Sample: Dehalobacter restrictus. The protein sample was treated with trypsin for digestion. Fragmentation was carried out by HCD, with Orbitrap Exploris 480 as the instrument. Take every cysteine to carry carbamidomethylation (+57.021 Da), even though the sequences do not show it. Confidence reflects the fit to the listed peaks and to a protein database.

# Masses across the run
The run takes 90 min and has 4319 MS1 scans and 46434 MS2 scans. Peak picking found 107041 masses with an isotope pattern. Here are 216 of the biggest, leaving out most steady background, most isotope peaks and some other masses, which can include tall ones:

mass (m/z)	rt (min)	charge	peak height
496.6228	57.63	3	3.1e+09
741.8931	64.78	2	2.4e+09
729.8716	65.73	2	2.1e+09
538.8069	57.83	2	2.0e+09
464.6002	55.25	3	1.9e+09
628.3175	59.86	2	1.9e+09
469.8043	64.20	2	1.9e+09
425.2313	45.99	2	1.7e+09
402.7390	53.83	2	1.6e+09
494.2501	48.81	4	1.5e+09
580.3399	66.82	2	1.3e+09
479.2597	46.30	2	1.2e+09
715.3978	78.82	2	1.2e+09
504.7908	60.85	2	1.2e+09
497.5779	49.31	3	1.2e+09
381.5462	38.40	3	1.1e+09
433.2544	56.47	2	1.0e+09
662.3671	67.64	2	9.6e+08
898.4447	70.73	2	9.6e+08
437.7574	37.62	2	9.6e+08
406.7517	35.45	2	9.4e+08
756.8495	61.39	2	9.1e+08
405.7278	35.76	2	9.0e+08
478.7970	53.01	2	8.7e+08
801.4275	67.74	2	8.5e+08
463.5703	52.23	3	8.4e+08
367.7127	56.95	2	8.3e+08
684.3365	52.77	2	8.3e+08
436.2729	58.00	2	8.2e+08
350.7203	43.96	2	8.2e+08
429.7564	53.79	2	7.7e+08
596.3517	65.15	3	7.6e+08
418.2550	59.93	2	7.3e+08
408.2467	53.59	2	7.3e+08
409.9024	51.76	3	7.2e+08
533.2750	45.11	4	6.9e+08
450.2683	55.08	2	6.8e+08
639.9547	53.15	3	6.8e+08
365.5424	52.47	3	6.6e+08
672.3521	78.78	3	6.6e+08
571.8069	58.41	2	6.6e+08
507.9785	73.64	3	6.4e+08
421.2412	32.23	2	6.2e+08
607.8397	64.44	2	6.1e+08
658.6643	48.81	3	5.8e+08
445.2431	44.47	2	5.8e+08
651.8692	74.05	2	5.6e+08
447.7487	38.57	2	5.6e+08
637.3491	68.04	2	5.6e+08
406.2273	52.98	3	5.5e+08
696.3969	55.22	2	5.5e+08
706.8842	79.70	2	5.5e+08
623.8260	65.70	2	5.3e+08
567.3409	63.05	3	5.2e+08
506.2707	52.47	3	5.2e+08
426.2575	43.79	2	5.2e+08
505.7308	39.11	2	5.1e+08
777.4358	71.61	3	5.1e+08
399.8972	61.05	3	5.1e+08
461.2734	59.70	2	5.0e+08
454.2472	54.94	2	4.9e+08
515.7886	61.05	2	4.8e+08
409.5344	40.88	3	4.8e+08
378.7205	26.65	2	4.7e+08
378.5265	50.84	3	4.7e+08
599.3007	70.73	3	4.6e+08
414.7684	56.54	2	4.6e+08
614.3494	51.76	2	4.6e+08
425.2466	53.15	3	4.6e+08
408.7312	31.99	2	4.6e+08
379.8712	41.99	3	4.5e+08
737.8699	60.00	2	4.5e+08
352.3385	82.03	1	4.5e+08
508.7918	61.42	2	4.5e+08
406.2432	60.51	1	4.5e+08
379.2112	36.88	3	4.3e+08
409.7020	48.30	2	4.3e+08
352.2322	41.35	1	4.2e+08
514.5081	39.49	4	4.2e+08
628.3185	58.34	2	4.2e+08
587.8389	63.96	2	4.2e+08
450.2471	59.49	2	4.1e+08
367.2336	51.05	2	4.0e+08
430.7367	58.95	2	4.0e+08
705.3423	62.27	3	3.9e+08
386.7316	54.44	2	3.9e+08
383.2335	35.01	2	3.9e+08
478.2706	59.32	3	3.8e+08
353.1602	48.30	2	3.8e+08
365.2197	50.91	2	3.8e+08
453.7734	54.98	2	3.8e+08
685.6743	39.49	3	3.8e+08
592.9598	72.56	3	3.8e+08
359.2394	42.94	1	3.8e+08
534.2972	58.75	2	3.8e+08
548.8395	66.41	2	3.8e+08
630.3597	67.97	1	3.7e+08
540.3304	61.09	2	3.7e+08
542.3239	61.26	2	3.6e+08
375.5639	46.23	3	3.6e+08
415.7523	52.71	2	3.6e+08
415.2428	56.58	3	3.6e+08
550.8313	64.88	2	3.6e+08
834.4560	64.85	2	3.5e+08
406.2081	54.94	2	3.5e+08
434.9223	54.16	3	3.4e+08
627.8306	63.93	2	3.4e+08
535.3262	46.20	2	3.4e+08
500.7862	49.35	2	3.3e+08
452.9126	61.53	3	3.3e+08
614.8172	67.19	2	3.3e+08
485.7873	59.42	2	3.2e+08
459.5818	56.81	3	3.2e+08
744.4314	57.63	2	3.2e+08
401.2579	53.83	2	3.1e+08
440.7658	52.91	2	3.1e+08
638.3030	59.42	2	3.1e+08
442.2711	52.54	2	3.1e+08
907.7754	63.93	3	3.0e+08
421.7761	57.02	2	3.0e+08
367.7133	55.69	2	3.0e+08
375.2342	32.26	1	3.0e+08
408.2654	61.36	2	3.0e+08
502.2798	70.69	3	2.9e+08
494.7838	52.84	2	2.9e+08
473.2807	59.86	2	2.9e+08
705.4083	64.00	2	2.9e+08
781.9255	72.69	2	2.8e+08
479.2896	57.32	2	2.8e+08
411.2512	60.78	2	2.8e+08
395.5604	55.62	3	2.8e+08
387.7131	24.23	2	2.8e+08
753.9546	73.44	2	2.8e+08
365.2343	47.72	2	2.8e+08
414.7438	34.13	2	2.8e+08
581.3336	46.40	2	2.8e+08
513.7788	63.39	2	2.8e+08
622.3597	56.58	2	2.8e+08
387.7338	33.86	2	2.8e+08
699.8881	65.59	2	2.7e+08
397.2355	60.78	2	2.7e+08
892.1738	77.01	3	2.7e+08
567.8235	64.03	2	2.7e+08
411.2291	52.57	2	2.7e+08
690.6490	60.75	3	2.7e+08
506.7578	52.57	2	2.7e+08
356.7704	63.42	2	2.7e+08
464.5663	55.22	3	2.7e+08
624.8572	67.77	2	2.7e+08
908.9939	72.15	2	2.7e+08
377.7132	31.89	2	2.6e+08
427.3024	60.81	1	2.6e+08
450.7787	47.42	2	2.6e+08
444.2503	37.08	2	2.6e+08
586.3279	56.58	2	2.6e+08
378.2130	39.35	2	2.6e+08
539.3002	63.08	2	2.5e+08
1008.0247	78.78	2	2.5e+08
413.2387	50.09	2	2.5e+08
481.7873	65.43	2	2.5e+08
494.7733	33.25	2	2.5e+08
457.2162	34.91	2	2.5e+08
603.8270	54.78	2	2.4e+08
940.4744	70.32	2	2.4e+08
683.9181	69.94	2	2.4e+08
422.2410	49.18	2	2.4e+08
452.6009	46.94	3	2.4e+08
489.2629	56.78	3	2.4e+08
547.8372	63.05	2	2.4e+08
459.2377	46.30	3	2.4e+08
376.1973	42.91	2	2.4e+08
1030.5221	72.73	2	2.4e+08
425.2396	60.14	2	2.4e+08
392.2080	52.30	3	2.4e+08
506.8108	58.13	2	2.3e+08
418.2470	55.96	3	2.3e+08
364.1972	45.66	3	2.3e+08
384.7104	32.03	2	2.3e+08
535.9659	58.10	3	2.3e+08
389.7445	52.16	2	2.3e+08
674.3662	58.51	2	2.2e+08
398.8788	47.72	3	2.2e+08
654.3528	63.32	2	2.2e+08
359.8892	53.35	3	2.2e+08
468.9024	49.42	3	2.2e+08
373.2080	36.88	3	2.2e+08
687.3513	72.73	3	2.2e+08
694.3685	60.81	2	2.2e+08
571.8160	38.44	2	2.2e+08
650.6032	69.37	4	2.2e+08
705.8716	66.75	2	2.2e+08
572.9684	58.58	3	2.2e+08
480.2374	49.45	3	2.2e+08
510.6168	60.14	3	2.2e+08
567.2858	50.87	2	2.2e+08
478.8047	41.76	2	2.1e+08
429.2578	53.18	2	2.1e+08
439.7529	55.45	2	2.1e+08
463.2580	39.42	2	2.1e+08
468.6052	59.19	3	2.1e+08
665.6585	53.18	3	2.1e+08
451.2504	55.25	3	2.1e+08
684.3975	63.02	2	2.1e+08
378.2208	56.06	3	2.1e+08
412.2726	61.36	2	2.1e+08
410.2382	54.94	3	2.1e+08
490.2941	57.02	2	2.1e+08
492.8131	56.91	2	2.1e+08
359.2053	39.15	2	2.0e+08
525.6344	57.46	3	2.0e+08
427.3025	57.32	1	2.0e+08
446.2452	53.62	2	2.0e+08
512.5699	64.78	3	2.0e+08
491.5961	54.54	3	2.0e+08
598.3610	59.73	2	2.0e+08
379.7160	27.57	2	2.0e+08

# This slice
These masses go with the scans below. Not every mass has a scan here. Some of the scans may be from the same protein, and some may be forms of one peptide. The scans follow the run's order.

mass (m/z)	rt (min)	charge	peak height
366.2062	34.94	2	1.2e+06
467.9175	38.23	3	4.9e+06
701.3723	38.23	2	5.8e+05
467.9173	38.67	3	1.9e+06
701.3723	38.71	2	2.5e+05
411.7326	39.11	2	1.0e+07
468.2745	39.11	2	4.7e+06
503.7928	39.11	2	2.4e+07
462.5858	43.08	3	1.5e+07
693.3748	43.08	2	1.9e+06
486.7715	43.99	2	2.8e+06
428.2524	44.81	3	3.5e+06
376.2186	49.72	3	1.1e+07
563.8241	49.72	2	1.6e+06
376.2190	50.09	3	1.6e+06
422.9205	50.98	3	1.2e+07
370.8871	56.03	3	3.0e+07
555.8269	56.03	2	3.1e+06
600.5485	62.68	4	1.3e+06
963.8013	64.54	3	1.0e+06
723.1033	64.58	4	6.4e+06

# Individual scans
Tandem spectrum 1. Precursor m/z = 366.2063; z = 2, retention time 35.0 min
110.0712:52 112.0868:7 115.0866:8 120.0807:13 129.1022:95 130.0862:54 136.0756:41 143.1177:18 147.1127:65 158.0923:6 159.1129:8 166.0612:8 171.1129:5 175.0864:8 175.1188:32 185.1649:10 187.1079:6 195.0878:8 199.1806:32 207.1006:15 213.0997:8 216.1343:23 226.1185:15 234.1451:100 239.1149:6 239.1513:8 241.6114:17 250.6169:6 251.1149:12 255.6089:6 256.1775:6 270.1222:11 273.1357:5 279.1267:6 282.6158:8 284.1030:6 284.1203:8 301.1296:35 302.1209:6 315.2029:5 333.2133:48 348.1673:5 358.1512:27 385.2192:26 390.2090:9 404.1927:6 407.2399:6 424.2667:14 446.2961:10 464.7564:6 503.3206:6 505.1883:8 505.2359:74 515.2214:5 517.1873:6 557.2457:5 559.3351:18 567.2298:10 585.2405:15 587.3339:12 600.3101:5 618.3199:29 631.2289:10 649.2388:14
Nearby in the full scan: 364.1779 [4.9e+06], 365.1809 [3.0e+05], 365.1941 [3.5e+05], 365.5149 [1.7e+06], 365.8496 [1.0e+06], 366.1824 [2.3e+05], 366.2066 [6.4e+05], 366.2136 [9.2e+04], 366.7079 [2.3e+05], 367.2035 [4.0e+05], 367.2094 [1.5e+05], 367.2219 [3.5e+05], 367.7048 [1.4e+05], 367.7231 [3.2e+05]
Interpreted peaks: no ion series assigned
Leading candidate: unidentified
A peptide near this m/z would explain some peaks: YHGM[Oxidation]SGIVSK, charge 3, m/z 365.51; its peaks: y1 at 147.1127, y2 at 234.1451, b2 at 301.1296, y3 at 333.2133, b3 at 358.1512, y4 at 446.2961, y5 at 503.3206, b4 at 505.1883, b6 at 649.2388

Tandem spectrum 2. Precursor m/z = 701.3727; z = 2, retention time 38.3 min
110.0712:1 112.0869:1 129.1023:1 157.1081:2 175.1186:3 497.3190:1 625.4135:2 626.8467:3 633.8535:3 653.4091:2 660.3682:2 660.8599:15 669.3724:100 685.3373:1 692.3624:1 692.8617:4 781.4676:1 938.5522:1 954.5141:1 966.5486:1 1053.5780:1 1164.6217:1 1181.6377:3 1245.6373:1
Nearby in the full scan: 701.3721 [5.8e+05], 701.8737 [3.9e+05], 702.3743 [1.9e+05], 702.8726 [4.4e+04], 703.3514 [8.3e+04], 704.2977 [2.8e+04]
Interpreted peaks: y1 +R at 175.1186, y12 at 1245.6373, b4 at 497.3190, b6 +GV at 653.4091, b8 +GA at 781.4676, b10 +GQ at 966.5486, y1-H2O at 157.1081, y7-CH4SO at 685.3373, y10-CH4SO at 954.5141, y11-CH4SO at 1053.5780, y12-CH4SO at 1181.6377, a6 at 625.4135, a10 at 938.5522, p-CH4SO++ at 669.3724, p-H2O++ at 692.3624, p-NH3++ at 692.8617, immonium R-NH3 at 112.0869
Leading candidate: RQVIGVGAGQM[Oxidation]NR, probability 0.90
Protein: Bifunctional purine biosynthesis protein PurH (purH, A0A857DFQ9)

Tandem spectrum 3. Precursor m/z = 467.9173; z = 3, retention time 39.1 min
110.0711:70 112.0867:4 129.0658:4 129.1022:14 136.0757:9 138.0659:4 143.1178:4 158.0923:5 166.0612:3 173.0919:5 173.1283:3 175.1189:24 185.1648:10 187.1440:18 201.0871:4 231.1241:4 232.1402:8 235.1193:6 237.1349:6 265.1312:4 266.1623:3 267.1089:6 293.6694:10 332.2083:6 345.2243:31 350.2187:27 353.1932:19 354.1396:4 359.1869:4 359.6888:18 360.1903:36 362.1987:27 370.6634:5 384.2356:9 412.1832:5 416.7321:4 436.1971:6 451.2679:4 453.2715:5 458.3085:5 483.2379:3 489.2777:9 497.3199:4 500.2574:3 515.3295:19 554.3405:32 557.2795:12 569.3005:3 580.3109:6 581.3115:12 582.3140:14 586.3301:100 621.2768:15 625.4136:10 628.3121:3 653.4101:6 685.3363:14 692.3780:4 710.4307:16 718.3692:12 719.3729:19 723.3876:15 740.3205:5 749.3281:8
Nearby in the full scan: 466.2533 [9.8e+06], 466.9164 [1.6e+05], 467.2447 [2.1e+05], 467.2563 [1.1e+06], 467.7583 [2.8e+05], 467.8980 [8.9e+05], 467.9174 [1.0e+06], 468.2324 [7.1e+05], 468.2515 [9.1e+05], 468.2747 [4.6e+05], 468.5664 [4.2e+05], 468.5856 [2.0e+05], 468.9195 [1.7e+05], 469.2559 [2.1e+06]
The same neutral mass as scan 2, in a different charge state. The peaks in common include that scan's b4, b6 and y1.
Interpreted peaks: y1 +R at 175.1189, y3 +M[Oxidation]N at 436.1971, y5 +GQ at 621.2768, b3 +RQV at 384.2356, b4 +I at 497.3199, b5 +G at 554.3405, b6 +V at 653.4101, b7 +G at 710.4307, y1-NH3 at 158.0923, y4-CH4SO at 500.2574, y5-CH4SO at 557.2795, y6-CH4SO at 628.3121, y7-CH4SO at 685.3363, a6 at 625.4136, immonium R-NH3 at 112.0867
Leading candidate: RQVIGVGAGQM[Oxidation]NR, probability 0.99
Protein: Bifunctional purine biosynthesis protein PurH (purH, A0A857DFQ9)
Further peaks fit a co-eluting peptide: KHETEDM[Oxidation]GILGR, charge 3, m/z 467.90; its peaks: y2 at 232.1402, b2 at 266.1623, y3 at 345.2243, y4 at 458.3085, y5 at 515.3295, b6 at 740.3205

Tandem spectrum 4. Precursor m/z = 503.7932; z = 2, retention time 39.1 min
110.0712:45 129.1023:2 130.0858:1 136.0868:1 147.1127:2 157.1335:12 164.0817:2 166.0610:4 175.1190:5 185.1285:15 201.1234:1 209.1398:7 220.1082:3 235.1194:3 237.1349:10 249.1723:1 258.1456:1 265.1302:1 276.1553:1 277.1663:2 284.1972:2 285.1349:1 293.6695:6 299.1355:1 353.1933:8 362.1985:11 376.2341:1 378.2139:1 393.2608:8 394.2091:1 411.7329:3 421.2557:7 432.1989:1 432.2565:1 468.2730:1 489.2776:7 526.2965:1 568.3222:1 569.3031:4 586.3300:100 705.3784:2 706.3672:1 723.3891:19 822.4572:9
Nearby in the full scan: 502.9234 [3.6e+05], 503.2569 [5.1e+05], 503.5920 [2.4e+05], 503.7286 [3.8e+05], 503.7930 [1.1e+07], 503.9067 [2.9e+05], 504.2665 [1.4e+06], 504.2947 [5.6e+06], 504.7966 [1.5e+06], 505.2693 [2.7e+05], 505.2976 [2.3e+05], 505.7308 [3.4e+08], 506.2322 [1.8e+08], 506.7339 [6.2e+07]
Interpreted peaks: y1 +R at 175.1190, y4 +GSI at 432.2565, y5 +G at 489.2776, y6 +P at 586.3300, y6++ at 293.6695, y7 +H at 723.3891, y7++ at 362.1985, y8 +V at 822.4572, y8++ at 411.7329, y9++ +I at 468.2730, b2 +AI at 185.1285, b3 +V at 284.1972, b4 +H at 421.2557, y6-H2O at 568.3222, y6-NH3 at 569.3031, y7-H2O at 705.3784, y7-NH3 at 706.3672, y7-H2O++ at 353.1933, a2 at 157.1335, a4 at 393.2608, internal-SI at 201.1234, internal-VH-CO at 209.1398, internal-HP at 235.1194, internal-VH at 237.1349, internal-GSI at 258.1456, internal-PGGS at 299.1355, immonium H at 110.0712
Leading candidate: AIVHPGGSIR, probability 0.99
Protein: Bifunctional purine biosynthesis protein PurH (purH, A0A857DFQ9)

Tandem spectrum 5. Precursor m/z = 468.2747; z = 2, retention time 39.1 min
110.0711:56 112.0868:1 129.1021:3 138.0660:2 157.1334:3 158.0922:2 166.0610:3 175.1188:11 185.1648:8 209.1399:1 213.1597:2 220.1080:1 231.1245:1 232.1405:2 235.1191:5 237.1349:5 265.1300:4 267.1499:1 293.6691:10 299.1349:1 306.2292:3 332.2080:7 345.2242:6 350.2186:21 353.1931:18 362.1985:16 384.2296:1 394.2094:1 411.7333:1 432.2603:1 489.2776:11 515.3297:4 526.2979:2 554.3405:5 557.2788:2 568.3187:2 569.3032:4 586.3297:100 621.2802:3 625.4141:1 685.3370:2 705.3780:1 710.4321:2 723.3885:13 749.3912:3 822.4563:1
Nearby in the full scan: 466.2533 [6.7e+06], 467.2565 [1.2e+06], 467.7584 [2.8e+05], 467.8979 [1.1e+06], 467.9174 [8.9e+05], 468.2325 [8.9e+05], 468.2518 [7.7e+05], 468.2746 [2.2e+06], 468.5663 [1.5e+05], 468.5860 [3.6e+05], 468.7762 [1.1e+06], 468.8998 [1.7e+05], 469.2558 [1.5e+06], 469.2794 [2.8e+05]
Compared with scan 4, the neutral mass is about 71.04 Da lighter. The two peak together, so the shorter may have broken off the longer in the ion source. Recurring here: that scan's y4, y5, y6, y6++, y7, y7++, y8 and y8++. Moved by the same mass: that scan's b3 to 213.1597 (b2 here), b4 to 350.2186 (b3 here).
Interpreted peaks: y1 +R at 175.1188, y4 +GSI at 432.2603, y5 +G at 489.2776, y6 +P at 586.3297, y6++ at 293.6691, y7 +H at 723.3885, y7++ at 362.1985, y8 +V at 822.4563, y8++ at 411.7333, b2 +IV at 213.1597, b3 +H at 350.2186, y1-NH3 at 158.0922, y6-H2O at 568.3187, y6-NH3 at 569.3032, y7-H2O at 705.3780, y7-H2O++ at 353.1931, b3-H2O at 332.2080, a2 at 185.1648, internal-VH-CO at 209.1399, internal-HP at 235.1191, internal-VH at 237.1349, internal-PGGS at 299.1349, immonium H at 110.0711, immonium R-NH3 at 112.0868
Leading candidate: IVHPGGSIR, probability 0.99
Protein: Bifunctional purine biosynthesis protein PurH (purH, A0A857DFQ9)

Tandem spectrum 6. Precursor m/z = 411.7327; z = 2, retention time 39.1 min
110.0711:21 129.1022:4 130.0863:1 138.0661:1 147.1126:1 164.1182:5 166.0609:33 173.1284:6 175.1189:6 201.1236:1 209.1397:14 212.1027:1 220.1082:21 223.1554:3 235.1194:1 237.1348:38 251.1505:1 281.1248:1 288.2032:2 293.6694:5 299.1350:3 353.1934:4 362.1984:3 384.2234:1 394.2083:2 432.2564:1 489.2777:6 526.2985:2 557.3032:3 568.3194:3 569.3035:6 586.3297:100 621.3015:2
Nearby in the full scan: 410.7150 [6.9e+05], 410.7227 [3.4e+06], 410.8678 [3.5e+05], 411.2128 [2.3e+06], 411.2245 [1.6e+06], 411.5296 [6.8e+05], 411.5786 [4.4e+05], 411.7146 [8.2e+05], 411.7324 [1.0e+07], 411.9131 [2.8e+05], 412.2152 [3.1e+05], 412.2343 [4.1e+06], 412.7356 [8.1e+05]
Against scan 5, this peptide measures about 113.08 Da lighter. The two peak together, so the shorter may have broken off the longer in the ion source. The peaks in common include that scan's y1, y4, y5, y6, y6++ and y7++. Moved by the same mass: that scan's b3 to 237.1348 (b2 here).
Interpreted peaks: y1 +R at 175.1189, y2 +I at 288.2032, y4 +GS at 432.2564, y5 +G at 489.2777, y6 +P at 586.3297, y6++ at 293.6694, y7++ +H at 362.1984, b2 +VH at 237.1348, y6-H2O at 568.3194, y6-NH3 at 569.3035, y7-H2O++ at 353.1934, a2 at 209.1397, internal-SI-CO at 173.1284, internal-SI at 201.1236, internal-PGG at 212.1027, internal-HP at 235.1194, internal-PGGS at 299.1350, immonium H at 110.0711
Leading candidate: VHPGGSIR, probability 0.99
Protein: Bifunctional purine biosynthesis protein PurH (purH, A0A857DFQ9)

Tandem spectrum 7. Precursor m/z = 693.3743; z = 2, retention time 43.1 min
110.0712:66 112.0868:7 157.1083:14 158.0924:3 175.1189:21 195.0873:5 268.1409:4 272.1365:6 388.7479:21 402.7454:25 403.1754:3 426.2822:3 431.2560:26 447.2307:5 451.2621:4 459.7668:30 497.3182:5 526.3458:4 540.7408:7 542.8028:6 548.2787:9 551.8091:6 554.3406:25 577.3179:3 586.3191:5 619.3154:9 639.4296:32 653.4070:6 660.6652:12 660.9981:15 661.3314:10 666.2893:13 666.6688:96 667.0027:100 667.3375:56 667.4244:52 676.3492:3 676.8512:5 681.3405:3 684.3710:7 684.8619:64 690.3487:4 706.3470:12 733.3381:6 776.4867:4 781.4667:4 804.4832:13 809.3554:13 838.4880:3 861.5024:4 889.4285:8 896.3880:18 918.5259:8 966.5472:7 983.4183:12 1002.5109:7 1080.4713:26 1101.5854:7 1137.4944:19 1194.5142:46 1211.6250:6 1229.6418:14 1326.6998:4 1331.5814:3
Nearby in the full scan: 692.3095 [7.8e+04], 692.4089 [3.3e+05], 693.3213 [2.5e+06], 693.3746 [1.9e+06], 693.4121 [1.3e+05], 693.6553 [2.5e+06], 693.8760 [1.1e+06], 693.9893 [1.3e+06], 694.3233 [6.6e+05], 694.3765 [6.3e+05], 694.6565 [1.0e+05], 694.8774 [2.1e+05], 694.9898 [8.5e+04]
Against scan 3, this peptide measures about 16.00 Da lighter. Recurring here: that scan's b4, b5, b6 and y1.
Interpreted peaks: y1 +R at 175.1189, y7 at 733.3381, y9 +GV at 889.4285, y10 +I at 1002.5109, y11 +V at 1101.5854, y12 +Q at 1229.6418, b4 at 497.3182, b5 +G at 554.3406, b6 +V at 653.4070, b8 +GA at 781.4667, b9 +G at 838.4880, b10 +Q at 966.5472, b12 +MN at 1211.6250, y1-H2O at 157.1083, y1-NH3 at 158.0924, y2-NH3 at 272.1365, y3-NH3 at 403.1754, b2-NH3 at 268.1409, a5 at 526.3458, p-H2O++ at 684.3710, p-NH3++ at 684.8619, immonium R-NH3 at 112.0868
Leading candidate: RQVIGVGAGQMNR, probability 0.99
Protein: Bifunctional purine biosynthesis protein PurH (purH, A0A857DFQ9)

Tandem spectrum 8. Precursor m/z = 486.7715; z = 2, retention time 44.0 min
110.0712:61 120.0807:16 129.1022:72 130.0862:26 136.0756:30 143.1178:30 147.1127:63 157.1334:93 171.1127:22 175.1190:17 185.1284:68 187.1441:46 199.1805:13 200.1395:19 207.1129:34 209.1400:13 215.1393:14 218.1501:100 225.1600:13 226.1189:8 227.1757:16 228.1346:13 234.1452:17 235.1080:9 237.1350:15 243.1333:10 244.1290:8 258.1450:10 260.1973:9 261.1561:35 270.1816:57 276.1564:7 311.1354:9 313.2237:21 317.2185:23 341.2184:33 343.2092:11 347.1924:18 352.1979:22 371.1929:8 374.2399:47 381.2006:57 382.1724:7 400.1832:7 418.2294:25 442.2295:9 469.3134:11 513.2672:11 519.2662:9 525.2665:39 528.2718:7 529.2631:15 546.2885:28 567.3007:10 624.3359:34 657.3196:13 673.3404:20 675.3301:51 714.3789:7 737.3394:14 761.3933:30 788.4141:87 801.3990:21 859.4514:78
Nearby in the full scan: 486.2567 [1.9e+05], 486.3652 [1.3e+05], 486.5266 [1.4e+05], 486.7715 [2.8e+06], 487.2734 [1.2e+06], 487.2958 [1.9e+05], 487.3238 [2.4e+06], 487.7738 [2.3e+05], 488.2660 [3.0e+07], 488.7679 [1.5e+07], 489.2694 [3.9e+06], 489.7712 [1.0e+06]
Interpreted peaks: y1 +K at 147.1127, y2 +E at 276.1564, y3 +A at 347.1924, y4 +A at 418.2294, y5 +Q at 546.2885, y6 +E at 675.3301, y7 +L at 788.4141, y8 +A at 859.4514, b2 +IA at 185.1284, y1-H2O at 129.1022, y1-NH3 at 130.0862, y2-H2O at 258.1450, y5-H2O at 528.2718, y5-NH3 at 529.2631, y6-H2O at 657.3196, a2 at 157.1334, internal-LEQ at 371.1929, internal-EQAA at 400.1832, internal-ALEQ at 442.2295
Leading candidate: IALEQAAEK, probability 0.99
Protein: Bifunctional purine biosynthesis protein PurH (purH, A0A857DFQ9)

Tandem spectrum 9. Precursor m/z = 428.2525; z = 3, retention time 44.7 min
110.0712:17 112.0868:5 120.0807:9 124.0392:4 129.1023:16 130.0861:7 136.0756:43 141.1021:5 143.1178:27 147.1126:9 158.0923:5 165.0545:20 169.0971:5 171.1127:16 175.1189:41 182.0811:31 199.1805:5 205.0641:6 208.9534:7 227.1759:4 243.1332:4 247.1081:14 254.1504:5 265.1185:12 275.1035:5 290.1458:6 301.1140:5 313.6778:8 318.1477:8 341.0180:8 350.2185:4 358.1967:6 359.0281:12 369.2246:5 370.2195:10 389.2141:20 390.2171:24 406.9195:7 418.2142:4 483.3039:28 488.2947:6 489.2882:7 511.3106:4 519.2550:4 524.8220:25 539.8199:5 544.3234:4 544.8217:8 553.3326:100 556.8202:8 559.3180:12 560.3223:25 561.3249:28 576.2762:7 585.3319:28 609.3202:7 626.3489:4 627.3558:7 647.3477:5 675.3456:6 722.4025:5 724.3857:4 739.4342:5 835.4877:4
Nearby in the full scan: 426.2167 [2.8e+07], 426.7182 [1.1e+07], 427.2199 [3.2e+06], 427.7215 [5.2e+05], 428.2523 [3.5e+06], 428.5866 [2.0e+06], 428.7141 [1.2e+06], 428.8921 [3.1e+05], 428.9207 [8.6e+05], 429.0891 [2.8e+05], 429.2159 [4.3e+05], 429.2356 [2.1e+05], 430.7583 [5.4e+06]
Interpreted peaks: y1 +R at 175.1189, y4 +TGR at 489.2882, y5 +H at 626.3489, y5++ at 313.6778, y6 +L at 739.4342, y6++ at 370.2195, y8++ +II at 483.3039, y9++ +M[Oxidation] at 556.8202, y10++ +G at 585.3319, b2 +LG at 171.1127, b3 +M[Oxidation] at 318.1477, y1-NH3 at 158.0923, y5-NH3 at 609.3202, y6-NH3 at 722.4025, y7-NH3 at 835.4877, y9-CH4SO++ at 524.8220, y10-CH4SO++ at 553.3326, b3-CH4SO at 254.1504, a2 at 143.1178, p-CH4SO+++ at 406.9195, immonium H at 110.0712, immonium R-NH3 at 112.0868
Leading candidate: LGM[Oxidation]IILHTGRR, probability 0.99
Protein: Bifunctional purine biosynthesis protein PurH (purH, A0A857DFQ9)

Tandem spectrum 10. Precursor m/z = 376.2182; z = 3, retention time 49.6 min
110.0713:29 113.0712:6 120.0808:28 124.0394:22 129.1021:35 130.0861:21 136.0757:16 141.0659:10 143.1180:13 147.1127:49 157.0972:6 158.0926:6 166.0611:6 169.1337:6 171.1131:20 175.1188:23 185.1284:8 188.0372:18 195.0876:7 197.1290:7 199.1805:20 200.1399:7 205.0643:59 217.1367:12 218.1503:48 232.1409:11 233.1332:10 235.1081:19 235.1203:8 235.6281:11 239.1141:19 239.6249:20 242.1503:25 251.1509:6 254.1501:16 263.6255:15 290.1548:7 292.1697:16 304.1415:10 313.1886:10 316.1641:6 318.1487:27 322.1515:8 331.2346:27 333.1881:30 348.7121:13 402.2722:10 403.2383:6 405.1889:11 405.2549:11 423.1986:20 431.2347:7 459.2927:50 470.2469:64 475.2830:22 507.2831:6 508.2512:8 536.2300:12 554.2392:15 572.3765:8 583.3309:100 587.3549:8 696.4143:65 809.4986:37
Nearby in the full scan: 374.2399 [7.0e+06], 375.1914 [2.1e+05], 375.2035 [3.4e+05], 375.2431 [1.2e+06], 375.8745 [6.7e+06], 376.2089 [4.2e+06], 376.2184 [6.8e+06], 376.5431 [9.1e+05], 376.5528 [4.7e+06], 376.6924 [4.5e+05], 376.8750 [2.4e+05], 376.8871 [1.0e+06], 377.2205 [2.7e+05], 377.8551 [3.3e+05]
Against scan 9, the neutral mass is about 156.10 Da lighter. Recurring here: scan 9's b2, b3 and y1. Shifted by that mass, divided by the ion's charge: scan 9's y4 to 333.1881 (y3 here), y5 to 470.2469 (y4 here), y5++ to 235.6281 (y4++ here), y6 to 583.3309 (y5 here), y6++ to 292.1697 (y5++ here).
Interpreted peaks: y1 +R at 175.1188, y2 +G at 232.1409, y3 +T at 333.1881, y4 +H at 470.2469, y4++ at 235.6281, y5 +L at 583.3309, y5++ at 292.1697, y6 +I at 696.4143, y6++ at 348.7121, y7 +I at 809.4986, y7++ at 405.2549, y9++ +GM[Oxidation] at 507.2831, b2 +LG at 171.1131, b3 +M[Oxidation] at 318.1487, b4 +I at 431.2347, y1-NH3 at 158.0926, y3-NH3 at 316.1641, y9-CH4SO++ at 475.2830, b3-CH4SO at 254.1501, a2 at 143.1180, a3 at 290.1548, a4 at 403.2383, internal-GM[Oxidation] at 205.0643, internal-HT at 239.1141, internal-LH at 251.1509, immonium H at 110.0713
Leading candidate: LGM[Oxidation]IILHTGR, probability 0.99
Protein: Bifunctional purine biosynthesis protein PurH (purH, A0A857DFQ9)

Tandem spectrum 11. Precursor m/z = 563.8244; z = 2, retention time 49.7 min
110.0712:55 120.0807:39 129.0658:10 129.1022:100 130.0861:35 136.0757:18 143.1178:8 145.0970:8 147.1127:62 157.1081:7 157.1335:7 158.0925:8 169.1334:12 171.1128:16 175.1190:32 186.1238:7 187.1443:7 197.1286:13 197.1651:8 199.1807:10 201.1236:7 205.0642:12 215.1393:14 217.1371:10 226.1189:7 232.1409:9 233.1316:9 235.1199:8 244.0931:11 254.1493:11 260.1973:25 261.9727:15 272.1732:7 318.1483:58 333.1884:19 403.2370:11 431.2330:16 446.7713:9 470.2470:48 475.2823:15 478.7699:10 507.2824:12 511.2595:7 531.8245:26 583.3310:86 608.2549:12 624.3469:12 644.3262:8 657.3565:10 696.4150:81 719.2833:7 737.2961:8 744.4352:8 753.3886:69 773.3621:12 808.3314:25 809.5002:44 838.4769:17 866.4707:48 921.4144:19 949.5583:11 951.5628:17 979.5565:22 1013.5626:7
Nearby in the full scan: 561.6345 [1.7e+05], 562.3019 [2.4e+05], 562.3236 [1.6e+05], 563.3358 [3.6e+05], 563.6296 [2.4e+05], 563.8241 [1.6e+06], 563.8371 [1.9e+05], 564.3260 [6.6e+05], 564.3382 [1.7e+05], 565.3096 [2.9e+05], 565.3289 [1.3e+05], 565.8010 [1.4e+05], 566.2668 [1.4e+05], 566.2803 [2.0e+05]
The same neutral mass as scan 10, in a different charge state and at about the same time. Shared peaks include scan 10's y1, y2, y3, y4, y5, y6, y7 and y9++.
Interpreted peaks: y1 +R at 175.1190, y2 +G at 232.1409, y3 +T at 333.1884, y4 +H at 470.2470, y5 +L at 583.3310, y6 +I at 696.4150, y7 +I at 809.5002, y8++ +M[Oxidation] at 478.7699, y9 +G at 1013.5626, y9++ at 507.2824, b2 +LG at 171.1128, b3 +M[Oxidation] at 318.1483, b4 +I at 431.2330, y1-H2O at 157.1081, y1-NH3 at 158.0925, y8-CH4SO++ at 446.7713, y9-CH4SO at 949.5583, y9-CH4SO++ at 475.2823, b3-CH4SO at 254.1493, a2 at 143.1178, a4 at 403.2370, p-CH4SO++ at 531.8245, immonium H at 110.0712
Leading candidate: LGM[Oxidation]IILHTGR, probability 0.99
Protein: Bifunctional purine biosynthesis protein PurH (purH, A0A857DFQ9)

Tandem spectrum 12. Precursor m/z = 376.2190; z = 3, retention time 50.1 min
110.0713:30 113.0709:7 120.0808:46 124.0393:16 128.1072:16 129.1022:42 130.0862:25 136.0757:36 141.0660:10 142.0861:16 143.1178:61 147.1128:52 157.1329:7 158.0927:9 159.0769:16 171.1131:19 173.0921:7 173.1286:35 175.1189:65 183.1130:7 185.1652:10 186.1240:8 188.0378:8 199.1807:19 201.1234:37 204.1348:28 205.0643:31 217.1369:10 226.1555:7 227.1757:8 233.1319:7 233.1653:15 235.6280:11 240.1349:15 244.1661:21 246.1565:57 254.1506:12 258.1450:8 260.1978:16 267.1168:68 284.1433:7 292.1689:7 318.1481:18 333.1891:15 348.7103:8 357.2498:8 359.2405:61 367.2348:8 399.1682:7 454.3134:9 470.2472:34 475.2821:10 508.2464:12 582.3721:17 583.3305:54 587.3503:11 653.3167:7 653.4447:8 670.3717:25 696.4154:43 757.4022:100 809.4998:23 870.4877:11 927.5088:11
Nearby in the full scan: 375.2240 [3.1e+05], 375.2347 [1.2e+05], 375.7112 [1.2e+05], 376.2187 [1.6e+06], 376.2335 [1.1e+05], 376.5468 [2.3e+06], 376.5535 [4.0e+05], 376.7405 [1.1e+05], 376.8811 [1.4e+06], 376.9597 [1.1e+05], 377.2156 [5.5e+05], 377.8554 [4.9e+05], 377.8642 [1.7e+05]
Same neutral mass as scan 11, in a different charge state and at about the same time. The peaks in common include scan 11's b2, b3, y1, y3, y4, y5, y6 and y7.
Interpreted peaks: y1 +R at 175.1189, y3 +TG at 333.1891, y4 +H at 470.2472, y4++ at 235.6280, y5 +L at 583.3305, y5++ at 292.1689, y6 +I at 696.4154, y6++ at 348.7103, y7 +I at 809.4998, b2 +LG at 171.1131, b3 +M[Oxidation] at 318.1481, y1-NH3 at 158.0927, b3-CH4SO at 254.1506, b4-CH4SO at 367.2348, a2 at 143.1178, immonium H at 110.0713
Leading candidate: LGM[Oxidation]IILHTGR, probability 0.99
Protein: Bifunctional purine biosynthesis protein PurH (purH, A0A857DFQ9)

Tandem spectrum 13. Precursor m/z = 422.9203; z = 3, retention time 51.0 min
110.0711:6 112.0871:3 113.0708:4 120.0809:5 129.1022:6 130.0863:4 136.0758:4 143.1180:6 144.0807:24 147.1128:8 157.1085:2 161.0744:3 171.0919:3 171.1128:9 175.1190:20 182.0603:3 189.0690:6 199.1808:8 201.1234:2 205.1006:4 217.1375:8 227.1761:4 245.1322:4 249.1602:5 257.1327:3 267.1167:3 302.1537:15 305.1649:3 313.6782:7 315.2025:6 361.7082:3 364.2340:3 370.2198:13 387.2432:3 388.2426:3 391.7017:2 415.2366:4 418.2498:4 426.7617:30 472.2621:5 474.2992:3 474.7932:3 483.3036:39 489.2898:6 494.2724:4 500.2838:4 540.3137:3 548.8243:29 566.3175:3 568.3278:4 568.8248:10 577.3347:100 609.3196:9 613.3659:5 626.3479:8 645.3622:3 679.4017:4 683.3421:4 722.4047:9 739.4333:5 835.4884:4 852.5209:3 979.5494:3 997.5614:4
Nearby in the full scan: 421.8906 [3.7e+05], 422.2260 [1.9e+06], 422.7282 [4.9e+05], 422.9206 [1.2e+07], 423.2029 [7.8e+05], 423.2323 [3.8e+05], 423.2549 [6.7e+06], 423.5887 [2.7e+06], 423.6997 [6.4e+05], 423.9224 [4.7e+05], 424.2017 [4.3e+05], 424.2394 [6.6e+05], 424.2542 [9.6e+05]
Against scan 9, this peptide measures about 16.00 Da lighter. Recurring here: scan 9's b2, y1, y4, y5, y5++, y6, y6++ and y8++. Moved by the same mass, divided by the ion's charge: scan 9's b3 to 302.1537, y9++ to 548.8243, y10++ to 577.3347.
Interpreted peaks: y1 +R at 175.1190, y3 +GR at 388.2426, y4 +T at 489.2898, y5 +H at 626.3479, y5++ at 313.6782, y6 +L at 739.4333, y6++ at 370.2198, y7 +I at 852.5209, y7++ at 426.7617, y8++ +I at 483.3036, y9++ +M at 548.8243, y10++ +G at 577.3347, b2 +LG at 171.1128, b3 +M at 302.1537, b4 +I at 415.2366, y1-H2O at 157.1085, y4-NH3 at 472.2621, y5-NH3 at 609.3196, y5-NH3++ at 305.1649, y6-NH3 at 722.4047, y6-NH3++ at 361.7082, y7-NH3 at 835.4884, y7-NH3++ at 418.2498, y8-H2O++ at 474.2992, y8-NH3++ at 474.7932, y9-NH3++ at 540.3137, y10-H2O++ at 568.3278, y10-NH3++ at 568.8248, a2 at 143.1180, a4 at 387.2432, internal-GM-CO at 161.0744, internal-GM at 189.0690, internal-II-CO at 199.1808, internal-MI-CO at 217.1375, internal-II at 227.1761, internal-MI at 245.1322, internal-ILH at 364.2340, immonium H at 110.0711, immonium R-NH3 at 112.0871
Leading candidate: LGMIILHTGRR, probability 0.99
Protein: Bifunctional purine biosynthesis protein PurH (purH, A0A857DFQ9)

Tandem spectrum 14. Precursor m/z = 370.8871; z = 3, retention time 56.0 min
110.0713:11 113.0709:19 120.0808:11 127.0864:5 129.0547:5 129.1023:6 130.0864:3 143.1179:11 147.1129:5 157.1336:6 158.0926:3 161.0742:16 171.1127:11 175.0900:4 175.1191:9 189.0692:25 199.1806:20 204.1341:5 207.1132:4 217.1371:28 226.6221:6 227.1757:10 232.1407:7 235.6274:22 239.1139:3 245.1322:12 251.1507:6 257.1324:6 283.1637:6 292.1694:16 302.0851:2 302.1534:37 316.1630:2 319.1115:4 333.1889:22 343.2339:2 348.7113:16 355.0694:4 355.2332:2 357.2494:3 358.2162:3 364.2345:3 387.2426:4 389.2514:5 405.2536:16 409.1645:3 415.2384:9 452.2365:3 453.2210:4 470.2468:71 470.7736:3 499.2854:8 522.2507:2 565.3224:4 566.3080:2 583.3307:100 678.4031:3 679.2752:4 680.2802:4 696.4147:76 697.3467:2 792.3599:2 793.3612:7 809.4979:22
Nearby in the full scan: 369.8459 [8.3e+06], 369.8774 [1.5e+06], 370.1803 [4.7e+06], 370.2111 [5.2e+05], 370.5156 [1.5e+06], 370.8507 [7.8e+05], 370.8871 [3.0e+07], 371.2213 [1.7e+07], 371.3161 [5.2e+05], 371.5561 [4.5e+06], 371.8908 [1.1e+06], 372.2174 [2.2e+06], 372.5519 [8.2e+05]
Relative to scan 10, this peptide measures about 15.99 Da lighter. Shared peaks include scan 10's y4, y4++, y5, y5++, y6, y6++, y7 and y7++. Shifted by that mass, divided by the ion's charge: that scan's b3 to 302.1534, b4 to 415.2384, y9++ to 499.2854.
Interpreted peaks: y1 +R at 175.1191, y2 +G at 232.1407, y3 +T at 333.1889, y4 +H at 470.2468, y4++ at 235.6274, y5 +L at 583.3307, y5++ at 292.1694, y6 +I at 696.4147, y6++ at 348.7113, y7 +I at 809.4979, y7++ at 405.2536, y8++ +M at 470.7736, y9++ +G at 499.2854, b2 +LG at 171.1127, b3 +M at 302.1534, b4 +I at 415.2384, y1-NH3 at 158.0926, y3-NH3 at 316.1630, y4-H2O at 452.2365, y4-NH3 at 453.2210, y4-H2O++ at 226.6221, y5-H2O at 565.3224, y5-NH3 at 566.3080, y5-H2O++ at 283.1637, y6-H2O at 678.4031, a2 at 143.1179, a4 at 387.2426, internal-GM-CO at 161.0742, internal-GM at 189.0692, internal-II-CO at 199.1806, internal-MI-CO at 217.1371, internal-II at 227.1757, internal-HT at 239.1139, internal-MI at 245.1322, internal-LH at 251.1507, internal-MII at 358.2162, internal-ILH at 364.2345, immonium H at 110.0713
Leading candidate: LGMIILHTGR, probability 0.99
Protein: Bifunctional purine biosynthesis protein PurH (purH, A0A857DFQ9)

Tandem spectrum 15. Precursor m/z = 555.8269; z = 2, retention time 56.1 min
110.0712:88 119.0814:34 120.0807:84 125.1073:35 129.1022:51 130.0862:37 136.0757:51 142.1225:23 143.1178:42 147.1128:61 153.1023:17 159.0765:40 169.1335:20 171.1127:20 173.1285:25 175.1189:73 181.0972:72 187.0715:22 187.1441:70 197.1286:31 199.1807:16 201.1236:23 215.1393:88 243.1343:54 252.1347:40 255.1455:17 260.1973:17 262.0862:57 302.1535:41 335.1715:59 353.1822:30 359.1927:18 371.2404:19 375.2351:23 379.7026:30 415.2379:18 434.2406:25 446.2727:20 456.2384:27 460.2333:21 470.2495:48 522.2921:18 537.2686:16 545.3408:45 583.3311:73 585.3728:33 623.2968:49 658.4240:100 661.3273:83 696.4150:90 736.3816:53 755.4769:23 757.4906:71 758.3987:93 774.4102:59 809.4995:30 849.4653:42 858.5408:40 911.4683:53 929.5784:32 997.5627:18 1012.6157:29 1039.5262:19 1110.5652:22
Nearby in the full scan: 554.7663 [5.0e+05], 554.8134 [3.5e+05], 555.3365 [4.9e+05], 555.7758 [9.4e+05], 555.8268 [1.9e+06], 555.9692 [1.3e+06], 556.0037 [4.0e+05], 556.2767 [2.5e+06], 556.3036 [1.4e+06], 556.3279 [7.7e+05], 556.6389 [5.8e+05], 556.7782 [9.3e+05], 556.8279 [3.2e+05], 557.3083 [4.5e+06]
The same neutral mass as scan 14, in a different charge state and at about the same time. Recurring here: scan 14's b2, b3, b4, y1, y4, y5, y6 and y7.
Interpreted peaks: y1 +R at 175.1189, y4 +HTG at 470.2495, y5 +L at 583.3311, y6 +I at 696.4150, y7 +I at 809.4995, y9 +GM at 997.5627, b2 +LG at 171.1127, b3 +M at 302.1535, b4 +I at 415.2379, b2-H2O at 153.1023, a2 at 143.1178, immonium H at 110.0712
Leading candidate: LGMIILHTGR, probability 0.99
Protein: Bifunctional purine biosynthesis protein PurH (purH, A0A857DFQ9)
Further peaks fit a co-eluting peptide: LTLEVAQHLGNDTVR, charge 3, m/z 555.97; its peaks: b2 at 215.1393, y3 at 375.2351, y6 at 661.3273, y7 at 774.4102, y8 at 911.4683, y9 at 1039.5262, y10 at 1110.5652

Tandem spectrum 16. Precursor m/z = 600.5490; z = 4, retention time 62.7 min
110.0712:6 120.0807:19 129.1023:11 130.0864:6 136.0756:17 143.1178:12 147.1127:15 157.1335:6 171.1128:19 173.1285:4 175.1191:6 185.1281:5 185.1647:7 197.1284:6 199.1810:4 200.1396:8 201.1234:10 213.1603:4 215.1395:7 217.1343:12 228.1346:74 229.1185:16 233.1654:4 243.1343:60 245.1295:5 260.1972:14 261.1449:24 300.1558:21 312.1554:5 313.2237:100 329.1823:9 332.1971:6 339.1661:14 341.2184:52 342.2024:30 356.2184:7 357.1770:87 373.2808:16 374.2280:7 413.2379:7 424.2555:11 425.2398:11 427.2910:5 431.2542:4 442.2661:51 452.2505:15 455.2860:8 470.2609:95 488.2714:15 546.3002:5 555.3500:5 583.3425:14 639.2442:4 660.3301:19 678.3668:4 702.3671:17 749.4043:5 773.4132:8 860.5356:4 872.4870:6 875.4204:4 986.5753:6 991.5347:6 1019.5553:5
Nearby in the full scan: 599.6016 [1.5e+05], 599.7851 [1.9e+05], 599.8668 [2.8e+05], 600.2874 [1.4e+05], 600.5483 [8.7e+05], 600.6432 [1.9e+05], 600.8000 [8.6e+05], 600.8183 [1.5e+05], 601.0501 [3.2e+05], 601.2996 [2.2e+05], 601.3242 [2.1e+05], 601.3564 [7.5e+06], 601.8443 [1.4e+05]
Interpreted peaks: y1 +K at 147.1127, y2 +I at 260.1972, y6 at 678.3668, y7 +A at 749.4043, y9 +EL at 991.5347, y13++ at 702.3671, b6 at 639.2442, y1-H2O at 129.1023, y1-NH3 at 130.0864, immonium H at 110.0712, immonium F at 120.0807, immonium Y at 136.0756
Leading candidate: MASDAYLPFPDTVELAHSHGIK, probability 0.90
Protein: Bifunctional purine biosynthesis protein PurH (purH, A0A857DFQ9)

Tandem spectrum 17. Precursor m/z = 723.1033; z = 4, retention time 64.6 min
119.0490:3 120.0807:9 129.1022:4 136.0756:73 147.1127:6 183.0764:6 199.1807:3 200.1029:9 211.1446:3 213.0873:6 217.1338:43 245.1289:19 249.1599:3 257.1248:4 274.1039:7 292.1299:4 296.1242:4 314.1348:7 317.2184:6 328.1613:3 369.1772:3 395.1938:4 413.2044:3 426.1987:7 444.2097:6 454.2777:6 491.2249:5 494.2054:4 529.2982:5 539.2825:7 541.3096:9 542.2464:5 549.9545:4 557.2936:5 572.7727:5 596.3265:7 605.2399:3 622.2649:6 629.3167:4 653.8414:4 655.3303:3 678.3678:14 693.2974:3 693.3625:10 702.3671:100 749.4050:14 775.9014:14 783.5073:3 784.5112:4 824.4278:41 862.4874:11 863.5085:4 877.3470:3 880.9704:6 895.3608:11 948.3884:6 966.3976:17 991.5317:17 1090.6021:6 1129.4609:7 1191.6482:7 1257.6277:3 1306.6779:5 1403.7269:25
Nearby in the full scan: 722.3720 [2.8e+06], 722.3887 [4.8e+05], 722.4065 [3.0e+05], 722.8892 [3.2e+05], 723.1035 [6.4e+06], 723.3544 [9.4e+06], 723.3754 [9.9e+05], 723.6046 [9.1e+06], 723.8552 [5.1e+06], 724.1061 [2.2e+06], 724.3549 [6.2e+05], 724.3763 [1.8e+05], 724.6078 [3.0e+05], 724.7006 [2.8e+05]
Relative to scan 16, the neutral mass is about 490.22 Da heavier. Recurring here: that scan's y1, y6, y7, y9 and y13++. Moved by the same mass: that scan's b6 to 1129.4609 (b11 here).
Interpreted peaks: y1 +K at 147.1127, y3 +GI at 317.2184, y4 +H at 454.2777, y5 +S at 541.3096, y6 +H at 678.3678, y7 +A at 749.4050, y8 +L at 862.4874, y9 +E at 991.5317, y10 +V at 1090.6021, y11 +T at 1191.6482, y11++ at 596.3265, y12 +D at 1306.6779, y12++ at 653.8414, y13 +P at 1403.7269, y13++ at 702.3671, y14++ +F at 775.9014, y15++ +P at 824.4278, y15+++ at 549.9545, y16++ +L at 880.9704, b2 +AQ at 200.1029, b3 +G at 257.1248, b4 +A at 328.1613, b5 +Y at 491.2249, b6 +M at 622.2649, b7 +A at 693.2974, b9 +SD at 895.3608, b10 +A at 966.3976, b11 +Y at 1129.4609, y1-H2O at 129.1022, y13-H2O++ at 693.3625, b2-NH3 at 183.0764, b6-NH3 at 605.2399, b9-H2O at 877.3470, b10-H2O at 948.3884, internal-LP at 211.1446, internal-PD at 213.0873, internal-PF-CO at 217.1338, internal-PF at 245.1289, internal-ASD at 274.1039, internal-GAY at 292.1299, internal-PDT-H2O at 296.1242, internal-PDT at 314.1348, internal-PDTV at 413.2044, internal-PDTVE at 542.2464, internal-PDTVEL at 655.3303, immonium F at 120.0807, immonium Y at 136.0756
Leading candidate: AQGAYMASDAYLPFPDTVELAHSHGIK, probability 0.99
Protein: Bifunctional purine biosynthesis protein PurH (purH, A0A857DFQ9)

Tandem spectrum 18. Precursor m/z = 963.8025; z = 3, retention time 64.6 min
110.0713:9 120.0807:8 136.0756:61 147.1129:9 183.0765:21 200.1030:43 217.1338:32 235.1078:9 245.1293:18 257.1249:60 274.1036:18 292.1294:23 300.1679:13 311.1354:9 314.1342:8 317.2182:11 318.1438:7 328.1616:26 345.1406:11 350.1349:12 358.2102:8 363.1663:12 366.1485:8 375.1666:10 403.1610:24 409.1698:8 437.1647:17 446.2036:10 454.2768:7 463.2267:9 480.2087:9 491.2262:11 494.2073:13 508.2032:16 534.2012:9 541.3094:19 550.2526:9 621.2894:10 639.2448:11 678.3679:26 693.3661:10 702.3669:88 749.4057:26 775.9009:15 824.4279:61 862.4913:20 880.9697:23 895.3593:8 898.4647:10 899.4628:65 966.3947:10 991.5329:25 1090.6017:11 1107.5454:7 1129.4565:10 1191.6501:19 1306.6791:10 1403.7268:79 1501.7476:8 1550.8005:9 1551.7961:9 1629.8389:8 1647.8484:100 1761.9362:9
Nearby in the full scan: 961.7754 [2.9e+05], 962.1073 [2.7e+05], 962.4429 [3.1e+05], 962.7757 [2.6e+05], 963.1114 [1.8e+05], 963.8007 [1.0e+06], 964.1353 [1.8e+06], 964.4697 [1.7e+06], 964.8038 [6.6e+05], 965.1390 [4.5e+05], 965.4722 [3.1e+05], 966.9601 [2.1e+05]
Same neutral mass as scan 17, at another charge and at about the same time. Recurring here: scan 17's y10, y11, y12, y13, y13++, y14++, y15++ and y16++.
Interpreted peaks: y1 +K at 147.1129, y3 +GI at 317.2182, y4 +H at 454.2768, y5 +S at 541.3094, y6 +H at 678.3679, y7 +A at 749.4057, y8 +L at 862.4913, y9 +E at 991.5329, y10 +V at 1090.6017, y11 +T at 1191.6501, y12 +D at 1306.6791, y13 +P at 1403.7268, y13++ at 702.3669, y14 +F at 1550.8005, y14++ at 775.9009, y15 +P at 1647.8484, y15++ at 824.4279, y16++ +L at 880.9697, b2 +AQ at 200.1030, b3 +G at 257.1249, b4 +A at 328.1616, b5 +Y at 491.2262, b9 at 895.3593, b10 +A at 966.3947, b11 +Y at 1129.4565, y13-H2O++ at 693.3661, y15-H2O at 1629.8389, b2-NH3 at 183.0765, b4-NH3 at 311.1354, a4 at 300.1679, a5 at 463.2267, internal-PF-CO at 217.1338, internal-AY at 235.1078, internal-PF at 245.1293, internal-ASD at 274.1036, internal-GAY at 292.1294, internal-PDT at 314.1342, internal-ASDA at 345.1406, internal-DAY at 350.1349, internal-LPF at 358.2102, internal-AYM at 366.1485, internal-SDAY at 437.1647, immonium H at 110.0713, immonium F at 120.0807, immonium Y at 136.0756, y14 isotope at 1551.7961
Leading candidate: AQGAYMASDAYLPFPDTVELAHSHGIK, probability 0.99
Protein: Bifunctional purine biosynthesis protein PurH (purH, A0A857DFQ9)

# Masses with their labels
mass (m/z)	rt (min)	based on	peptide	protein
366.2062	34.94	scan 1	unknown	-
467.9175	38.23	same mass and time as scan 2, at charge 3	RQVIGVGAGQM[Oxidation]NR	purH
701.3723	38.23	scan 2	RQVIGVGAGQM[Oxidation]NR	purH
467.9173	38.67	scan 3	RQVIGVGAGQM[Oxidation]NR	purH
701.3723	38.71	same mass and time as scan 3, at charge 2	RQVIGVGAGQM[Oxidation]NR	purH
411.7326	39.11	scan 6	VHPGGSIR	purH
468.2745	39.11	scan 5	IVHPGGSIR	purH
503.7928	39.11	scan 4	AIVHPGGSIR	purH
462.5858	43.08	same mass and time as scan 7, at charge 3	RQVIGVGAGQMNR	purH
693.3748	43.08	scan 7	RQVIGVGAGQMNR	purH
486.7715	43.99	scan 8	IALEQAAEK	purH
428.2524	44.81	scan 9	LGM[Oxidation]IILHTGRR	purH
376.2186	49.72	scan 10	LGM[Oxidation]IILHTGR	purH
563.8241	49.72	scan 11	LGM[Oxidation]IILHTGR	purH
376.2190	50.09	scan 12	LGM[Oxidation]IILHTGR	purH
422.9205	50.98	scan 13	LGMIILHTGRR	purH
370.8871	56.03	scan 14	LGMIILHTGR	purH
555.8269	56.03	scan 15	LGMIILHTGR	purH
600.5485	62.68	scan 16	MASDAYLPFPDTVELAHSHGIK	purH
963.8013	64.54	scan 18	AQGAYMASDAYLPFPDTVELAHSHGIK	purH
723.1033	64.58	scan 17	AQGAYMASDAYLPFPDTVELAHSHGIK	purH

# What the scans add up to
- Scans 2, 3, 4, 5, 6, 7, 8, 9, 10, 11, 12, 13, 14, 15, 16, 17 and 18: 9 peptides of Bifunctional purine biosynthesis protein PurH (purH, A0A857DFQ9). These scans cover residues 426-438, 444-489 and 500-510 of its 514 residues.